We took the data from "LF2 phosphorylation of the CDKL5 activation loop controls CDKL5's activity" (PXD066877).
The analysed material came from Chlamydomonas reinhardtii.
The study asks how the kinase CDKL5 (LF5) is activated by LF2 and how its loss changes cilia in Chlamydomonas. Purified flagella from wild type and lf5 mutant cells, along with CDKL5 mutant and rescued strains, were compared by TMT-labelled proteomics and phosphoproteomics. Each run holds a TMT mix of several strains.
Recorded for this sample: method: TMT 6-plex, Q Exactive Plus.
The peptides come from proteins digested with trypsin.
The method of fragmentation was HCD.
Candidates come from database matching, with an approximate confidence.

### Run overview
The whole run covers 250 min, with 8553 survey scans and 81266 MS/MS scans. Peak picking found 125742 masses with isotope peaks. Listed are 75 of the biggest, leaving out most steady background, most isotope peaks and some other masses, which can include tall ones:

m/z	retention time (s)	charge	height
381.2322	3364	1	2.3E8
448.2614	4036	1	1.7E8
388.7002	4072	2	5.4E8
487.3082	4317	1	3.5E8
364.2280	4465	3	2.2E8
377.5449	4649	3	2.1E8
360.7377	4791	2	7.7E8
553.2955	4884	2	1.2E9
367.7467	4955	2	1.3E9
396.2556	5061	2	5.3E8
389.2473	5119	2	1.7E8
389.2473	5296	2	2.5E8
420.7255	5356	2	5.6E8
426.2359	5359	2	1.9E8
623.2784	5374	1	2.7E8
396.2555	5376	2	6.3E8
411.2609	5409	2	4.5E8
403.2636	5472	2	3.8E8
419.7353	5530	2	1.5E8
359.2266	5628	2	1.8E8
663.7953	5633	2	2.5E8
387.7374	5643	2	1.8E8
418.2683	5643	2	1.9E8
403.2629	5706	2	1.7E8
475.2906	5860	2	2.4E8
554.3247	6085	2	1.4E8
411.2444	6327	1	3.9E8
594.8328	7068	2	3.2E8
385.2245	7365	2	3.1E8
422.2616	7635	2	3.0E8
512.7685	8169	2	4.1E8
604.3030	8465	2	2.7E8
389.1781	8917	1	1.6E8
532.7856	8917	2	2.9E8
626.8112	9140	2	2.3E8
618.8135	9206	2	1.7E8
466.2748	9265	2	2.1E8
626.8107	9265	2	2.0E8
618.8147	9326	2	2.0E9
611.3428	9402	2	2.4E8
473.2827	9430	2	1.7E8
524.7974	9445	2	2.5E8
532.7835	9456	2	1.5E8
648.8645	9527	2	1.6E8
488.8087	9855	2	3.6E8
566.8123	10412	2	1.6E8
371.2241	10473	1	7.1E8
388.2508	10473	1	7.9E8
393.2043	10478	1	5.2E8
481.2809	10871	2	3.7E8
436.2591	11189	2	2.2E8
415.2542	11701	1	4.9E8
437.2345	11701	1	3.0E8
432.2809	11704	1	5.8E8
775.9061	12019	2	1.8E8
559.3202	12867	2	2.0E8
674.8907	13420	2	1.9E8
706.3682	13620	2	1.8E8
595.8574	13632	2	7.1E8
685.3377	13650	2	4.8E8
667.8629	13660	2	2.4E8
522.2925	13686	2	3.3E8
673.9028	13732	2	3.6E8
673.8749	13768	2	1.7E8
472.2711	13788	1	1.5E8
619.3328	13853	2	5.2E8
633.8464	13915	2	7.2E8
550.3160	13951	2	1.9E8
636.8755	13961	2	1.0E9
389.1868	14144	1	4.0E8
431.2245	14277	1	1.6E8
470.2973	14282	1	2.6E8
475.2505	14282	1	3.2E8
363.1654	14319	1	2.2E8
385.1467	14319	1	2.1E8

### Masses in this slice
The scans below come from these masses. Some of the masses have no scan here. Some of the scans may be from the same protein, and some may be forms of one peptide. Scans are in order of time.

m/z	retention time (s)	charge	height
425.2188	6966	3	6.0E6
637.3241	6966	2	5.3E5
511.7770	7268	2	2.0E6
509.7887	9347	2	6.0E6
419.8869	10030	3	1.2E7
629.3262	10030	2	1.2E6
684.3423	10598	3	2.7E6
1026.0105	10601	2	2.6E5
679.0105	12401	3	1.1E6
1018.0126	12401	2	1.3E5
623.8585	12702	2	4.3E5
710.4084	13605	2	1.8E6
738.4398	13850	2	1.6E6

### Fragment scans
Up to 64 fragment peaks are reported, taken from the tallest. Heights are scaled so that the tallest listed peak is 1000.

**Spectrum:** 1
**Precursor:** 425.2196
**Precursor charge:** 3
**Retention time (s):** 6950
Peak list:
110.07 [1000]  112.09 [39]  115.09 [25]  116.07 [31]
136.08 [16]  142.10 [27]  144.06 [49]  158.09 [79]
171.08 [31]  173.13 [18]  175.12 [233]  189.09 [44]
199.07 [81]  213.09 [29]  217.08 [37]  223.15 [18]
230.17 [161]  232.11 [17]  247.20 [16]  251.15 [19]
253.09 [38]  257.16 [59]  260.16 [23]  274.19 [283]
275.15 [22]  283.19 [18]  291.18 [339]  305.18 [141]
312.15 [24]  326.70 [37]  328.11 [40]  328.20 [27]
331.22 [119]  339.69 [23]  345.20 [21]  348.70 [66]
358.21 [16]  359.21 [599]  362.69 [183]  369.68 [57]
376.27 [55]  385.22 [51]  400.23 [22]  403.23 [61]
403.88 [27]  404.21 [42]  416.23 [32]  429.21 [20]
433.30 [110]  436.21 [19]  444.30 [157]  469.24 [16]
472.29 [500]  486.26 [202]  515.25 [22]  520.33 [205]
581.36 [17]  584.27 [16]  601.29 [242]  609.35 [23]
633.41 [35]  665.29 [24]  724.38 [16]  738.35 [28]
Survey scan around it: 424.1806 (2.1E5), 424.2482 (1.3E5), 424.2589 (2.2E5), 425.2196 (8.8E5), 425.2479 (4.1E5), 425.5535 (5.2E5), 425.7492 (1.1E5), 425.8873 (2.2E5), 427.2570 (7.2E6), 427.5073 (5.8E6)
Possible peptides:
1. [TMT6plex]-ELHDM[Oxidation]EVR, high
Source protein: Intraflagellar transport protein 57 (IFT57, Q2XQY7)
Peak labels: 110.07 immonium H, 359.21 b1, 472.29 b2, 274.19 y2, 601.29 y5-CH4SO, 175.12 y1, 486.26 y4-CH4SO, 362.69 b4 2+, 230.17 tag ion, 444.30 a2, 305.18 b3 2+, 331.22 a1, 158.09 y1-NH3, 403.23 y3, 257.16 y2-NH3, 385.22 y3-H2O, 112.09 immonium R-NH3, 253.09 internal HD, 738.35 y6-CH4SO, 403.88 prec-CH4SO 3+, 665.29 y5, 609.35 b3, 436.21 b5 2+, 251.15 internal LH, 223.15 internal LH-CO, 581.36 a3, 724.38 b4

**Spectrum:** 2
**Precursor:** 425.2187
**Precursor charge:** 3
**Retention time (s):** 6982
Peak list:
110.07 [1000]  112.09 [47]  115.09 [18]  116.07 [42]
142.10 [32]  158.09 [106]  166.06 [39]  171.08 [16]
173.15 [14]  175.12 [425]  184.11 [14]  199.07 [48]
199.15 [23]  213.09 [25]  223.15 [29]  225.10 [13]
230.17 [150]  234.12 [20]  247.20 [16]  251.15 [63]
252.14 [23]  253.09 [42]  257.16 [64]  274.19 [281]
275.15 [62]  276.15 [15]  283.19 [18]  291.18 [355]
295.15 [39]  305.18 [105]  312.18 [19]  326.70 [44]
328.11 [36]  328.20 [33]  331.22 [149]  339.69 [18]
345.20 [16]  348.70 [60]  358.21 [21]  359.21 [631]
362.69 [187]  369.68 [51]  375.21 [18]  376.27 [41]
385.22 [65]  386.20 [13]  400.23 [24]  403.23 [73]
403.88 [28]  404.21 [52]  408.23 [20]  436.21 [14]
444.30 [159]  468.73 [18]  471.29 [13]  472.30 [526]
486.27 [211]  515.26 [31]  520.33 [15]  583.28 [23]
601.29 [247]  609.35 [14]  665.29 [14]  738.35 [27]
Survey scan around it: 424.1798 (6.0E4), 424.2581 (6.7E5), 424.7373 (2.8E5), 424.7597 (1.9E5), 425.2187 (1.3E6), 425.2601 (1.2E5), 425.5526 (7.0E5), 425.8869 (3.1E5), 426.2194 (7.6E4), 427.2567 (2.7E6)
Same precursor as scan 1. The peaks in common include scan 1's b3, b3 2+, b4 2+, b5 2+, y1, y2, y3 and y5.
Possible peptides:
1. [TMT6plex]-ELHDM[Oxidation]EVR, high
Source protein: Intraflagellar transport protein 57 (IFT57, Q2XQY7)
Peak labels: 110.07 immonium H, 359.21 b1, 472.30 b2, 175.12 y1, 274.19 y2, 601.29 y5-CH4SO, 486.27 y4-CH4SO, 362.69 b4 2+, 444.30 a2, 230.17 tag ion, 331.22 a1, 158.09 y1-NH3, 305.18 b3 2+, 403.23 y3, 385.22 y3-H2O, 257.16 y2-NH3, 251.15 internal LH, 112.09 immonium R-NH3, 253.09 internal HD, 223.15 internal LH-CO, 403.88 prec-CH4SO 3+, 738.35 y6-CH4SO, 665.29 y5, 609.35 b3, 436.21 b5 2+, 225.10 internal HD-CO, 386.20 y3-NH3

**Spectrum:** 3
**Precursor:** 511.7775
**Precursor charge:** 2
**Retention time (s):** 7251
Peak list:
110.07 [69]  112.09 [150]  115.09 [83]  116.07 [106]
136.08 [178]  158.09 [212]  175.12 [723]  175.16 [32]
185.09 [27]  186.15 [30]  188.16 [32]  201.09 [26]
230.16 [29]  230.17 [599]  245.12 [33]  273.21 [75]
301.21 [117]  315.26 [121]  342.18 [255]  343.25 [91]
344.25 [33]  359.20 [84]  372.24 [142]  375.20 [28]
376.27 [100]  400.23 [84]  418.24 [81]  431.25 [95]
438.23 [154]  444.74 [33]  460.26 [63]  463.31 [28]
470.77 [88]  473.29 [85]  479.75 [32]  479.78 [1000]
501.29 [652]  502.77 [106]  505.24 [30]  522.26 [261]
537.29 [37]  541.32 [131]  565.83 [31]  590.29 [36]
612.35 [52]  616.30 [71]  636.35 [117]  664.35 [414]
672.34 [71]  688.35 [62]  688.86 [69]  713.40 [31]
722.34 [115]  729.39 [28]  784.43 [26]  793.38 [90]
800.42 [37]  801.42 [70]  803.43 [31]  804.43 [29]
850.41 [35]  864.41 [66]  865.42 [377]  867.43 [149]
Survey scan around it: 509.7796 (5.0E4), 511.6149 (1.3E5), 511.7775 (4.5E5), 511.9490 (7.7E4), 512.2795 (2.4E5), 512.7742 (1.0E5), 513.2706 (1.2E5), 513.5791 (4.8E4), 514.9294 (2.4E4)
Possible peptides:
1. [TMT6plex]-AAEYPSR, low
Source protein: Uncharacterized protein (CHLRE_13g563006v5, A0A2K3CZ20), if the peptide is right
Peak labels: 175.12 y1, 501.29 b3, 230.17 tag ion, 664.35 b4, 522.26 y4, 342.18 y3-NH3, 158.09 y1-NH3, 136.08 immonium Y, 112.09 immonium R-NH3, 372.24 b2, 301.21 b1, 636.35 a4, 722.34 y6, 502.77 prec-H2O 2+, 473.29 a3, 359.20 y3, 273.21 a1, 245.12 y2-NH3, 344.25 a2, 505.24 y4-NH3, 185.09 internal PS, 201.09 internal AE

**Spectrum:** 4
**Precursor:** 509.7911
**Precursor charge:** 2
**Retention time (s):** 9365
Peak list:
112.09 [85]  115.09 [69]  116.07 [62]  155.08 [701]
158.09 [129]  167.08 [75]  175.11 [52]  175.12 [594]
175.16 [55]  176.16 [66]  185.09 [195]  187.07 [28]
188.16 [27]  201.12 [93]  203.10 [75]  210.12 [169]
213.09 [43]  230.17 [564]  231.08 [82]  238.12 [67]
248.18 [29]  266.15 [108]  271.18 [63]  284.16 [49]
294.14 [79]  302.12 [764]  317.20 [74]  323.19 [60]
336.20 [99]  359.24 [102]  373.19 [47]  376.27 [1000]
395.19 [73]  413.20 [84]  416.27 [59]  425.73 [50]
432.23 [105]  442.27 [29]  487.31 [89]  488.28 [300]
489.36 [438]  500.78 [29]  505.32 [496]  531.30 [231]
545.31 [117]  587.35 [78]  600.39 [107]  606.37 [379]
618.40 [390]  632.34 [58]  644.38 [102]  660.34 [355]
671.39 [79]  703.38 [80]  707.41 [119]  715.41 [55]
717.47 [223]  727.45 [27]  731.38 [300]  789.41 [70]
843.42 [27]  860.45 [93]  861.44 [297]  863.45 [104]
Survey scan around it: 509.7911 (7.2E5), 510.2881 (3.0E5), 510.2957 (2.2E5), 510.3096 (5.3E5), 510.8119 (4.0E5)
Possible peptides:
1. [TMT6plex]-SVDEAIR, low
2. [TMT6plex]-SVDEALR, low
Mass alone cannot separate the I and L versions.
Source protein: Uncharacterized protein (CHLRE_13g563006v5, A0A2K3CZ20)
Peak labels, assuming the first: 175.12 y1, 230.17 tag ion, 660.34 b4, 488.28 y4, 731.38 b5, 531.30 b3, 158.09 y1-NH3, 359.24 y3, 112.09 immonium R-NH3, 703.38 a5, 317.20 b1, 271.18 y2-NH3, 416.27 b2, 632.34 a4, 500.78 prec-H2O 2+

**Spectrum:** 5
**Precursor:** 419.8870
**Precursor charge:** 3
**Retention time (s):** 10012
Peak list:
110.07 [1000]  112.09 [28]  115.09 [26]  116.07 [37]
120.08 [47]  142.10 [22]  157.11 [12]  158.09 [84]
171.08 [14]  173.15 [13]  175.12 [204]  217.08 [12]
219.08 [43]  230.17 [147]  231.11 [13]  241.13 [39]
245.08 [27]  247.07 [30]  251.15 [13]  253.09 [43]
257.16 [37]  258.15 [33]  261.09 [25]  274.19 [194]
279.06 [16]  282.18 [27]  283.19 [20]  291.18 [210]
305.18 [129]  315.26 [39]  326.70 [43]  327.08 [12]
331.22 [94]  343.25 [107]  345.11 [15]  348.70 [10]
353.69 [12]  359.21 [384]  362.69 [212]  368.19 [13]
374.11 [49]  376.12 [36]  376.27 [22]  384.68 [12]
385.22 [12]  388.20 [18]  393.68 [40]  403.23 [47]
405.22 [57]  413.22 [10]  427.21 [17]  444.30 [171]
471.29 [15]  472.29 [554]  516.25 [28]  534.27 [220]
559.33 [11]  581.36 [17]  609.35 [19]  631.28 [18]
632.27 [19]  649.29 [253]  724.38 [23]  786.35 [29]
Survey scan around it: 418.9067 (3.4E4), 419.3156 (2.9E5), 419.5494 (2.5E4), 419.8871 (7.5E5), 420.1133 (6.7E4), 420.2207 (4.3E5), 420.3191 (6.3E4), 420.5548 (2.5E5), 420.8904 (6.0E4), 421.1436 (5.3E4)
Relative to scan 2, the neutral mass is about 16.00 Da lighter. Shared peaks include that scan's b1, b2, b3, b3 2+, b4 2+, y1, y2 and y3. Shifted by that mass: scan 2's y5 to 649.29.
Possible peptides:
1. [TMT6plex]-ELHDMEVR, high
Source protein: Intraflagellar transport protein 57 (IFT57, Q2XQY7)
Peak labels: 110.07 immonium H, 472.29 b2, 359.21 b1, 649.29 y5, 534.27 y4, 362.69 b4 2+, 175.12 y1, 274.19 y2, 444.30 a2, 230.17 tag ion, 305.18 b3 2+, 331.22 a1, 158.09 y1-NH3, 403.23 y3, 219.08 internal DM-CO, 253.09 internal HD, 393.68 y6 2+, 257.16 y2-NH3, 376.12 internal DME, 247.07 internal DM, 786.35 y6, 112.09 immonium R-NH3, 516.25 y4-H2O, 261.09 internal ME, 724.38 b4, 609.35 b3, 632.27 y5-NH3, 631.28 y5-H2O, 581.36 a3, 251.15 internal LH, 353.69 b4-H2O 2+, 384.68 y6-H2O 2+, 385.22 y3-H2O, 157.11 y1-H2O

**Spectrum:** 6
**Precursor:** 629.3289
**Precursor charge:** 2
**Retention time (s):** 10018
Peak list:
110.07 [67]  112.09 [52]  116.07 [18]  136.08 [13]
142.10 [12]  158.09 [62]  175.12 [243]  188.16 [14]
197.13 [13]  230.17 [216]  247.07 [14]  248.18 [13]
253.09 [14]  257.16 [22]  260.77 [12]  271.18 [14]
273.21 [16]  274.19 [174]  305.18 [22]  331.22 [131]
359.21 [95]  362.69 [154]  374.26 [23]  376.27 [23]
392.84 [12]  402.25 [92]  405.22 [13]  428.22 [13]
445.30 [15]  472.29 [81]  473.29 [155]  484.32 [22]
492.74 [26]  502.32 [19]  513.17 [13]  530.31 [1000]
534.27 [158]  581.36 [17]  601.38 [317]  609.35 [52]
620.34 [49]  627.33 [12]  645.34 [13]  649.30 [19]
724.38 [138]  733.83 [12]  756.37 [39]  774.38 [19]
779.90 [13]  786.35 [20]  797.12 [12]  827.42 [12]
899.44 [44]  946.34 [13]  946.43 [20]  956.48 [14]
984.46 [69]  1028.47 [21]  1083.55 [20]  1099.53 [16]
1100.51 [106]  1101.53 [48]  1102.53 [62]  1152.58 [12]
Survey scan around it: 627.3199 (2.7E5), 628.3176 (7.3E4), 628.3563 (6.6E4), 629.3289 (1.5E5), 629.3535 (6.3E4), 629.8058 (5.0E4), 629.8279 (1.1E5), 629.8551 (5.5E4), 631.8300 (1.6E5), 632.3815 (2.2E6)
The same neutral mass as scan 5, at another charge and at about the same time. Shared peaks include that scan's b3, b4, b4 2+, y1, y2, y4, y5 and y6.
Possible peptides:
1. [TMT6plex]-ELHDMEVR, high
Source protein: Intraflagellar transport protein 57 (IFT57, Q2XQY7)
Peak labels: 175.12 y1, 230.17 tag ion, 274.19 y2, 534.27 y4, 362.69 b4 2+, 724.38 b4, 331.22 a1, 359.21 b1, 472.29 b2, 984.46 b6, 110.07 immonium H, 158.09 y1-NH3, 112.09 immonium R-NH3, 609.35 b3, 899.44 y7, 492.74 b6 2+, 257.16 y2-NH3, 786.35 y6, 649.30 y5, 581.36 a3, 513.17 internal HDME, 428.22 b5 2+

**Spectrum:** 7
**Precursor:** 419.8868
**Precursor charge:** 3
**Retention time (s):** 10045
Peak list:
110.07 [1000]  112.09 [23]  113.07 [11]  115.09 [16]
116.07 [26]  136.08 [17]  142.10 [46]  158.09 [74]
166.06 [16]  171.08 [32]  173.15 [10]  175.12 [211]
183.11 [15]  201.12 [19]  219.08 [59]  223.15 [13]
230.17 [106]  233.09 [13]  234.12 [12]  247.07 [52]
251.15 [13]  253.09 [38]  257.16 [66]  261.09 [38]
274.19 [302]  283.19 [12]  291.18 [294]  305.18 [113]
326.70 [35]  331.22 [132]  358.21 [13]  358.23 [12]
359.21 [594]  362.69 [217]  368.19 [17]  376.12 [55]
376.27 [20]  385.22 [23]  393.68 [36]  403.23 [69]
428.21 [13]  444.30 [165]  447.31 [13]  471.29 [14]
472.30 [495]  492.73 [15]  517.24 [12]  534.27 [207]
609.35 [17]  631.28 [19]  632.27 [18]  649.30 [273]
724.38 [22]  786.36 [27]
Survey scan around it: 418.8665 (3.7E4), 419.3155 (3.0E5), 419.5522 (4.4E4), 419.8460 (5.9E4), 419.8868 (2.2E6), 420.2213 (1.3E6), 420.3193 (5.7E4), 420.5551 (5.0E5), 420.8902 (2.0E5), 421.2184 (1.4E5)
The same precursor as scan 5. Shared peaks include scan 5's b4 2+, y1, y2, y3, y4, y5, y6 and y6 2+.
Possible peptides:
1. [TMT6plex]-ELHDMEVR, high
Source protein: Intraflagellar transport protein 57 (IFT57, Q2XQY7)
Peak labels: 110.07 immonium H, 359.21 b1, 472.30 b2, 274.19 y2, 649.30 y5, 362.69 b4 2+, 175.12 y1, 534.27 y4, 444.30 a2, 331.22 a1, 305.18 b3 2+, 230.17 tag ion, 158.09 y1-NH3, 403.23 y3, 257.16 y2-NH3, 219.08 internal DM-CO, 376.12 internal DME, 247.07 internal DM, 261.09 internal ME, 253.09 internal HD, 393.68 y6 2+, 786.36 y6, 385.22 y3-H2O, 112.09 immonium R-NH3, 724.38 b4, 631.28 y5-H2O, 632.27 y5-NH3, 609.35 b3, 492.73 b6 2+, 251.15 internal LH, 233.09 internal ME-CO, 428.21 b5 2+, 223.15 internal LH-CO, 517.24 y4-NH3

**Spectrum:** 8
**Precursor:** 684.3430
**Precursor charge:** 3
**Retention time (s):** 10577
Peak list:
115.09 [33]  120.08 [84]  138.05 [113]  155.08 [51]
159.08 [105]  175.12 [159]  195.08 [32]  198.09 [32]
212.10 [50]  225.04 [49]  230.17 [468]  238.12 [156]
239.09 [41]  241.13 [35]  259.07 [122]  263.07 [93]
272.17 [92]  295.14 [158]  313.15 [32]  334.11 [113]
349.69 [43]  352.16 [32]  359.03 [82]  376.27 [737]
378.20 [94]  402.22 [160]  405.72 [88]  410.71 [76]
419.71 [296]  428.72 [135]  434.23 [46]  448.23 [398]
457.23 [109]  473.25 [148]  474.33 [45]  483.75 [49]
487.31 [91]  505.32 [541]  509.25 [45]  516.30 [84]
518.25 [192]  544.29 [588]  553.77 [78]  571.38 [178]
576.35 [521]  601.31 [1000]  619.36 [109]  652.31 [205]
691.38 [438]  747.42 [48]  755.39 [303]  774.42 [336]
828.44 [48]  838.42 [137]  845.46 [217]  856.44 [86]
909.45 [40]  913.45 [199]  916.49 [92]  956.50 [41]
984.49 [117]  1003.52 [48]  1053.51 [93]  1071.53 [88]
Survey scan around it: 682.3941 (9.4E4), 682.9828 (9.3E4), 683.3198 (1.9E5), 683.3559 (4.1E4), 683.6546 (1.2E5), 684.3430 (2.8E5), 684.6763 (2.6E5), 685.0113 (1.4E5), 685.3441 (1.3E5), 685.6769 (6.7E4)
Possible peptides:
1. [TMT6plex]-GDAAGPGTGASAAM[Oxidation]DAEK[TMT6plex], high
Source protein: Intraflagellar transport protein 57 (IFT57, Q2XQY7)
Peak labels: 601.31 b5, 376.27 y1, 544.29 b4, 505.32 y2, 576.35 y3, 230.17 tag ion, 691.38 y4, 774.42 y5-CH4SO, 755.39 b7, 419.71 y5 2+, 845.46 y6-CH4SO, 913.45 b9, 402.22 b2, 473.25 b3, 838.42 y5, 984.49 b10, 334.11 internal AM[Oxidation]D, 159.08 internal GT, 263.07 internal M[Oxidation]D, 1053.51 b11-H2O, 916.49 y7-CH4SO, 487.31 y2-H2O, 1071.53 b11, 856.44 b8, 516.30 a4, 410.71 y5-H2O 2+, 155.08 internal GP, 212.10 internal GPG, 1003.52 y8-CH4SO, 828.44 a8, 956.50 a10, 909.45 y6, 313.15 internal GPGT

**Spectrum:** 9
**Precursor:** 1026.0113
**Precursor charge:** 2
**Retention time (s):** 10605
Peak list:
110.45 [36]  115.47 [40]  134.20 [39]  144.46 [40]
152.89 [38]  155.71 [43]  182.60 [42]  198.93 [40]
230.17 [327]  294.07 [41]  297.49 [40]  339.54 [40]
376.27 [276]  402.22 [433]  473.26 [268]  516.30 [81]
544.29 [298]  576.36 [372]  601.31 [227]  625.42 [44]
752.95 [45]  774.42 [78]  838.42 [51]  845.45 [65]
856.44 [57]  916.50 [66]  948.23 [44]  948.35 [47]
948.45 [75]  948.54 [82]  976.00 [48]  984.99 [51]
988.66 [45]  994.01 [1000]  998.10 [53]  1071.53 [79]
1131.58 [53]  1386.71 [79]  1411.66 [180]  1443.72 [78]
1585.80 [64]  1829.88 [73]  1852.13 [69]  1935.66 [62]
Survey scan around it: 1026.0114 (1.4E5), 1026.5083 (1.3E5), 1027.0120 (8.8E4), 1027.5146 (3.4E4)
The same neutral mass as scan 8, in a different charge state and at about the same time. Recurring here: scan 8's b3, b4, b5, b8, b11, y1, y3 and y5.
Possible peptides:
1. [TMT6plex]-GDAAGPGTGASAAM[Oxidation]DAEK[TMT6plex], high
Source protein: Intraflagellar transport protein 57 (IFT57, Q2XQY7)
Peak labels: 994.01 prec-CH4SO 2+, 402.22 b2, 576.36 y3, 230.17 tag ion, 544.29 b4, 376.27 y1, 473.26 b3, 601.31 b5, 1411.66 b15-CH4SO, 516.30 a4, 1386.71 y13-CH4SO, 1071.53 b11, 774.42 y5-CH4SO, 1443.72 y14-CH4SO, 916.50 y7-CH4SO, 845.45 y6-CH4SO, 1585.80 y16-CH4SO, 856.44 b8, 1131.58 y10-CH4SO, 838.42 y5

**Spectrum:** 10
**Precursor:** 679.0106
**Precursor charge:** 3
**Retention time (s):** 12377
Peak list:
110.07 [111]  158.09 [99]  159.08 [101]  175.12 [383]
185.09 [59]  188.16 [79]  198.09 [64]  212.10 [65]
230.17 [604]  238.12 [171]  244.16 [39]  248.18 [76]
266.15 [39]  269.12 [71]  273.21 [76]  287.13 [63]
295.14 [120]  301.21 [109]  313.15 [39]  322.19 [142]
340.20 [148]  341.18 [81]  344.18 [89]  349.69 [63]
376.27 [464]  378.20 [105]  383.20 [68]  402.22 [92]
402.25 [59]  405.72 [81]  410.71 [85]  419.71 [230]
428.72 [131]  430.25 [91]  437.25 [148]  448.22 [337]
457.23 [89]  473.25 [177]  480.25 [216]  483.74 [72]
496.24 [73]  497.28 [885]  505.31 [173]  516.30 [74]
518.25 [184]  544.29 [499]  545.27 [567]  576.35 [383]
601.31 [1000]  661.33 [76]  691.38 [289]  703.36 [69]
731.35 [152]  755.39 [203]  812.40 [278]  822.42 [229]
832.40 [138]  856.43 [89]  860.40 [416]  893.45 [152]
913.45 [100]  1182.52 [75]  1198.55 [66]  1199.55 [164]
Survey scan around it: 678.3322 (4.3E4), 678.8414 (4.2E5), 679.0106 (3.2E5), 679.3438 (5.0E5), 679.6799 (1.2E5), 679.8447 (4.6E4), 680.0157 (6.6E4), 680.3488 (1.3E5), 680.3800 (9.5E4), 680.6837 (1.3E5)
Against scan 8, this peptide measures about 16.00 Da lighter. Shared peaks include scan 8's b5, b7, b8, b9, y1, y2, y3 and y4. Moved by the same mass: scan 8's y5 to 822.42, y6 to 893.45.
Possible peptides:
1. [TMT6plex]-GDAAGPGTGASAAMDAEK[TMT6plex], high
Source protein: Intraflagellar transport protein 57 (IFT57, Q2XQY7)
Peak labels: 601.31 b5, 230.17 tag ion, 544.29 b4, 376.27 y1, 576.35 y3, 691.38 y4, 822.42 y5, 755.39 b7, 473.25 b3, 505.31 y2, 893.45 y6, 913.45 b9, 402.22 b2, 856.43 b8, 516.30 a4, 212.10 internal GPG, 287.13 internal GTGA, 313.15 internal GPGT
Another precursor seems to contribute: [TMT6plex]-AEDWEPPAGR [z=2] - 175.12 y1, 430.25 b2, 497.28 y5, 545.27 b3, 731.35 b4, 812.40 y7, 860.40 b5

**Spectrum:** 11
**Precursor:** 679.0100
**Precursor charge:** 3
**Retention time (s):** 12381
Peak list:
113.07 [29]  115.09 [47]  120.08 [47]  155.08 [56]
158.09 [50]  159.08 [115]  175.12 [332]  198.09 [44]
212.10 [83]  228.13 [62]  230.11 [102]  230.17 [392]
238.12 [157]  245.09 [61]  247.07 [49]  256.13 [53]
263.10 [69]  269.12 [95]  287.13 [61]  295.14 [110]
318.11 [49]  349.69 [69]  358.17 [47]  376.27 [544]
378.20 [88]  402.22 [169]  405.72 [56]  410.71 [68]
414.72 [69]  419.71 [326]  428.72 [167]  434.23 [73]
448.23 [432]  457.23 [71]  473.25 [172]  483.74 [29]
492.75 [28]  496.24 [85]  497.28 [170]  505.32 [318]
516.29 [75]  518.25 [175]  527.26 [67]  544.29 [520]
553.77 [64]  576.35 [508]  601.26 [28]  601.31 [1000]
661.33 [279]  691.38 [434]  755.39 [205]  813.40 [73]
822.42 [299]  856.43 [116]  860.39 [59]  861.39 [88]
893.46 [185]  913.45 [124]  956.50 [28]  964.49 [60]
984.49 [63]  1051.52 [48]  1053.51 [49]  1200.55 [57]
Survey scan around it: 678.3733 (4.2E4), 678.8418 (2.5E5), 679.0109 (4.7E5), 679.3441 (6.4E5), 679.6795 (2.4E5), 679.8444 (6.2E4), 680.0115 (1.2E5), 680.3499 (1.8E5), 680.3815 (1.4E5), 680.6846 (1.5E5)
Same precursor as scan 10 and at about the same time. The peaks in common include that scan's b8, b9, y1, y2, y3, y4, y5 and y6.
Possible peptides:
1. [TMT6plex]-GDAAGPGTGASAAMDAEK[TMT6plex], high
Source protein: Intraflagellar transport protein 57 (IFT57, Q2XQY7)
Peak labels: 601.31 b5, 376.27 y1, 544.29 b4, 576.35 y3, 691.38 y4, 230.17 tag ion, 505.32 y2, 822.42 y5, 755.39 b7, 893.46 y6, 473.25 b3, 402.22 b2, 238.12 internal PGT-H2O, 913.45 b9, 856.43 b8, 159.08 internal GT, 230.11 internal TGA, 212.10 internal GPG, 516.29 a4, 984.49 b10, 287.13 internal GTGA, 964.49 y7, 155.08 internal GP, 256.13 internal PGT, 247.07 internal MD, 318.11 internal AMD, 1053.51 b11-H2O, 1051.52 y8, 956.50 a10

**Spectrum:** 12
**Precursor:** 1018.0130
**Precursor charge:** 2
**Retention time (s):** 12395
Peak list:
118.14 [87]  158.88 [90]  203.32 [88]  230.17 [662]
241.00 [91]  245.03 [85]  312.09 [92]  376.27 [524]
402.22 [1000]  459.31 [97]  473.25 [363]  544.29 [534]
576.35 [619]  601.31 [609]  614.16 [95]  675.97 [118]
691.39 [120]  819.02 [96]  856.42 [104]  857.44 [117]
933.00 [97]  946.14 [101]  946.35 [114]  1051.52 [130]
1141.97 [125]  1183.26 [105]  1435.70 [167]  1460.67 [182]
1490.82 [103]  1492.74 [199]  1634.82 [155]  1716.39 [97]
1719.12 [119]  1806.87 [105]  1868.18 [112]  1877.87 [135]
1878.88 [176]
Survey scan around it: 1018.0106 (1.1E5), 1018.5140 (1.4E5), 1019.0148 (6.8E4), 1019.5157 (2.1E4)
The same neutral mass as scan 10, in a different charge state and at about the same time. Recurring here: that scan's b2, b3, b4, b5, y1, y3 and y4.
Possible peptides:
1. [TMT6plex]-GDAAGPGTGASAAMDAEK[TMT6plex], fairly high
Source protein: Intraflagellar transport protein 57 (IFT57, Q2XQY7)
Peak labels: 402.22 b2, 230.17 tag ion, 576.35 y3, 601.31 b5, 544.29 b4, 376.27 y1, 473.25 b3, 1051.52 y8, 691.39 y4

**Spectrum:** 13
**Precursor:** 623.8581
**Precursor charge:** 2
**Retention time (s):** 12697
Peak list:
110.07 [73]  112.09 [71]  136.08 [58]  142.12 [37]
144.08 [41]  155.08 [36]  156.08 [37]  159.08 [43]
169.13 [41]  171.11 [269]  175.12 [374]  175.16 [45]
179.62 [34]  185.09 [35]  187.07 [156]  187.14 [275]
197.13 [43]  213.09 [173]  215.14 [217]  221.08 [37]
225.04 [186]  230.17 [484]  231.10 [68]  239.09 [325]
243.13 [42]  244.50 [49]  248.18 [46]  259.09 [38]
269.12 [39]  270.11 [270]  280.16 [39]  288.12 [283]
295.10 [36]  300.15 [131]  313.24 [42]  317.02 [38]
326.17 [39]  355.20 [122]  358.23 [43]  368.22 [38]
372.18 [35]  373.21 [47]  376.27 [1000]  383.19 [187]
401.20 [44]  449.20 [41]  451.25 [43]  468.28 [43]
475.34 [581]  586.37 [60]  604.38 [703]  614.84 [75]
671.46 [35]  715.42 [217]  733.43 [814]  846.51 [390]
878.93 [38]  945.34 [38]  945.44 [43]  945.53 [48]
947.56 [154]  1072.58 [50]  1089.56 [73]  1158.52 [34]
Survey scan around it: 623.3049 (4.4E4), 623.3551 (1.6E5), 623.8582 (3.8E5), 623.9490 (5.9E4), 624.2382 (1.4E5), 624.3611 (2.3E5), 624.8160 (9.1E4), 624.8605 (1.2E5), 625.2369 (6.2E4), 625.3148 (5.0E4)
Possible peptides:
1. IGETLEEVK[TMT6plex], high
Source protein: Intraflagellar transport protein 57 (IFT57, Q2XQY7)
Peak labels: 376.27 y1, 733.43 y4, 604.38 y3, 475.34 y2, 230.17 tag ion, 846.51 y5, 288.12 internal GET, 187.14 internal TL-CO, 270.11 internal GET-H2O, 171.11 b2, 215.14 internal TL, 715.42 y4-H2O, 383.19 b4-H2O, 213.09 internal ET-H2O, 187.07 internal GE, 947.56 y6, 300.15 b3, 614.84 prec-H2O 2+, 231.10 internal ET, 586.37 y3-H2O, 373.21 a4, 401.20 b4, 159.08 internal GE-CO, 197.13 internal TL-H2O, 243.13 internal LE, 259.09 internal EE, 372.18 internal LEE

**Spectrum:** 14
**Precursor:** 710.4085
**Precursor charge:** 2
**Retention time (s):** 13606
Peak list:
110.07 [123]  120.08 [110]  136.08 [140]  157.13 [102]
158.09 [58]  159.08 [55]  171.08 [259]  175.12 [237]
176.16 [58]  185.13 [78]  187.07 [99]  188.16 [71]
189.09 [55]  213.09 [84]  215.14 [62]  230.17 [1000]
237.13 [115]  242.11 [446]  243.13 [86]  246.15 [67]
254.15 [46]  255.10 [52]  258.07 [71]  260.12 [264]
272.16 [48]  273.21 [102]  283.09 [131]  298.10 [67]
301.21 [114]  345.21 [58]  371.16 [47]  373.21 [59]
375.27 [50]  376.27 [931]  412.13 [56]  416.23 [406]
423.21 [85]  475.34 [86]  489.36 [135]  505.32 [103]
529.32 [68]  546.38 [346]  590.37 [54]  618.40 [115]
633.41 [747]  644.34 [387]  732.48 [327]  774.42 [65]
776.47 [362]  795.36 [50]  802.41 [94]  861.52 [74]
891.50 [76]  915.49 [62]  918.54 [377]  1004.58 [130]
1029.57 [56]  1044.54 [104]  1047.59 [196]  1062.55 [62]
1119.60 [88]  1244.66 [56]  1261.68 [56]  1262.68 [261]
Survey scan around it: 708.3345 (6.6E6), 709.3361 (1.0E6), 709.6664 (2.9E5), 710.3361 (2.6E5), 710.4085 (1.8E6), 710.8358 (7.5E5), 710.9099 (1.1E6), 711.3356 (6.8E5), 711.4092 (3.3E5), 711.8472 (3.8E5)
Possible peptides:
1. [TMT6plex]-ADLN[Deamidated]GTLEK[TMT6plex], high
Source protein: Intraflagellar transport protein 57 (IFT57, Q2XQY7)
Peak labels: 230.17 tag ion, 376.27 y1, 416.23 b2, 644.34 b4, 776.47 y5, 1004.58 y7, 618.40 y3, 301.21 b1, 1044.54 b8, 505.32 y2, 273.21 a1, 802.41 b6, 1119.60 y8, 891.50 y6, 529.32 b3, 774.42 a6, 915.49 b7, 272.16 internal GTL, 254.15 internal GTL-H2O

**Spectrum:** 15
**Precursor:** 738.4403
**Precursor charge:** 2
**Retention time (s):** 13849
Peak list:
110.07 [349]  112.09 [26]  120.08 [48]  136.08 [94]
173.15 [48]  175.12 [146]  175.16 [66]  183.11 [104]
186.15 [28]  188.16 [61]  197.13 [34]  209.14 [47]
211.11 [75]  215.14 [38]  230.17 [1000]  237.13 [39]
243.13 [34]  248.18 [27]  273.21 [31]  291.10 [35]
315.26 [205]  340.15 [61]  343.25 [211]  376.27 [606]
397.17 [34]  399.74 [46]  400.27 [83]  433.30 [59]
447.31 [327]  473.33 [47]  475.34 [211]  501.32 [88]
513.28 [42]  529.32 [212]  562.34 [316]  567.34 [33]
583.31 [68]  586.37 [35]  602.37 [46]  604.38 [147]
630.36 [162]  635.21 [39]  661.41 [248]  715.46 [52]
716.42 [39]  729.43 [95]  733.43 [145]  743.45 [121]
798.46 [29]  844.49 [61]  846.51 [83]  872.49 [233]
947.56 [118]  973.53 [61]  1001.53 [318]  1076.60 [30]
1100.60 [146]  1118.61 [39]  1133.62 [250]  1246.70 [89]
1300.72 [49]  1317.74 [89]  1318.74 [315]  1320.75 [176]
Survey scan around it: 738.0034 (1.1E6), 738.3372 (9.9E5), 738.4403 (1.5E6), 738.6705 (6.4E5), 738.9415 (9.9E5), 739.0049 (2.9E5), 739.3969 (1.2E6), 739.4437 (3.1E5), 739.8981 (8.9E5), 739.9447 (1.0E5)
Relative to scan 13, the neutral mass is about 229.16 Da heavier. Shared peaks include scan 13's y1, y2, y3, y4, y5 and y6. Moved by the same mass: scan 13's b2 to 400.27, b3 to 529.32, b4 to 630.36.
Possible peptides:
1. [TMT6plex]-IGETLEEVK[TMT6plex], high
Source protein: Intraflagellar transport protein 57 (IFT57, Q2XQY7)
Peak labels: 230.17 tag ion, 376.27 y1, 1001.53 b7, 1133.62 y8, 872.49 b6, 529.32 b3, 475.34 y2, 343.25 b1, 315.26 a1, 630.36 b4, 604.38 y3, 1100.60 b8, 733.43 y4, 743.45 b5, 947.56 y6, 729.43 prec-H2O 2+, 501.32 a3, 846.51 y5, 400.27 b2, 973.53 a7, 844.49 a6, 602.37 a4, 215.14 internal TL, 586.37 y3-H2O, 243.13 internal LE, 197.13 internal TL-H2O, 1076.60 y7

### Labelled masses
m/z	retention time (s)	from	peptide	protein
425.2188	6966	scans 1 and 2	[TMT6plex]-ELHDM[Oxidation]EVR	IFT57
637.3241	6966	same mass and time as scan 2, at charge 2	[TMT6plex]-ELHDM[Oxidation]EVR	IFT57
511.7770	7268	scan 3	[TMT6plex]-AAEYPSR (only a guess)	Uncharacterized protein (A0A2K3CZ20), if the peptide is right
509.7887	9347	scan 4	[TMT6plex]-SVDEAIR (I or L uncertain)	Uncharacterized protein (A0A2K3CZ20)
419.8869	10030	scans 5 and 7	[TMT6plex]-ELHDMEVR	IFT57
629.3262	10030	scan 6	[TMT6plex]-ELHDMEVR	IFT57
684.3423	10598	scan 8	[TMT6plex]-GDAAGPGTGASAAM[Oxidation]DAEK[TMT6plex]	IFT57
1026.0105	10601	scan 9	[TMT6plex]-GDAAGPGTGASAAM[Oxidation]DAEK[TMT6plex]	IFT57
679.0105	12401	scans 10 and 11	[TMT6plex]-GDAAGPGTGASAAMDAEK[TMT6plex]	IFT57
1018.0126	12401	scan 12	[TMT6plex]-GDAAGPGTGASAAMDAEK[TMT6plex]	IFT57
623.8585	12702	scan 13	IGETLEEVK[TMT6plex]	IFT57
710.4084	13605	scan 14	[TMT6plex]-ADLN[Deamidated]GTLEK[TMT6plex]	IFT57
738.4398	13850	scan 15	[TMT6plex]-IGETLEEVK[TMT6plex]	IFT57

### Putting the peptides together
- Scans 1, 2, 5, 6, 7, 8, 9, 10, 11, 12, 13, 14 and 15: 4 peptides of Intraflagellar transport protein 57 (IFT57, Q2XQY7). These scans cover residues 255-272, 336-344, 394-402 and 431-438 of its 469 residues.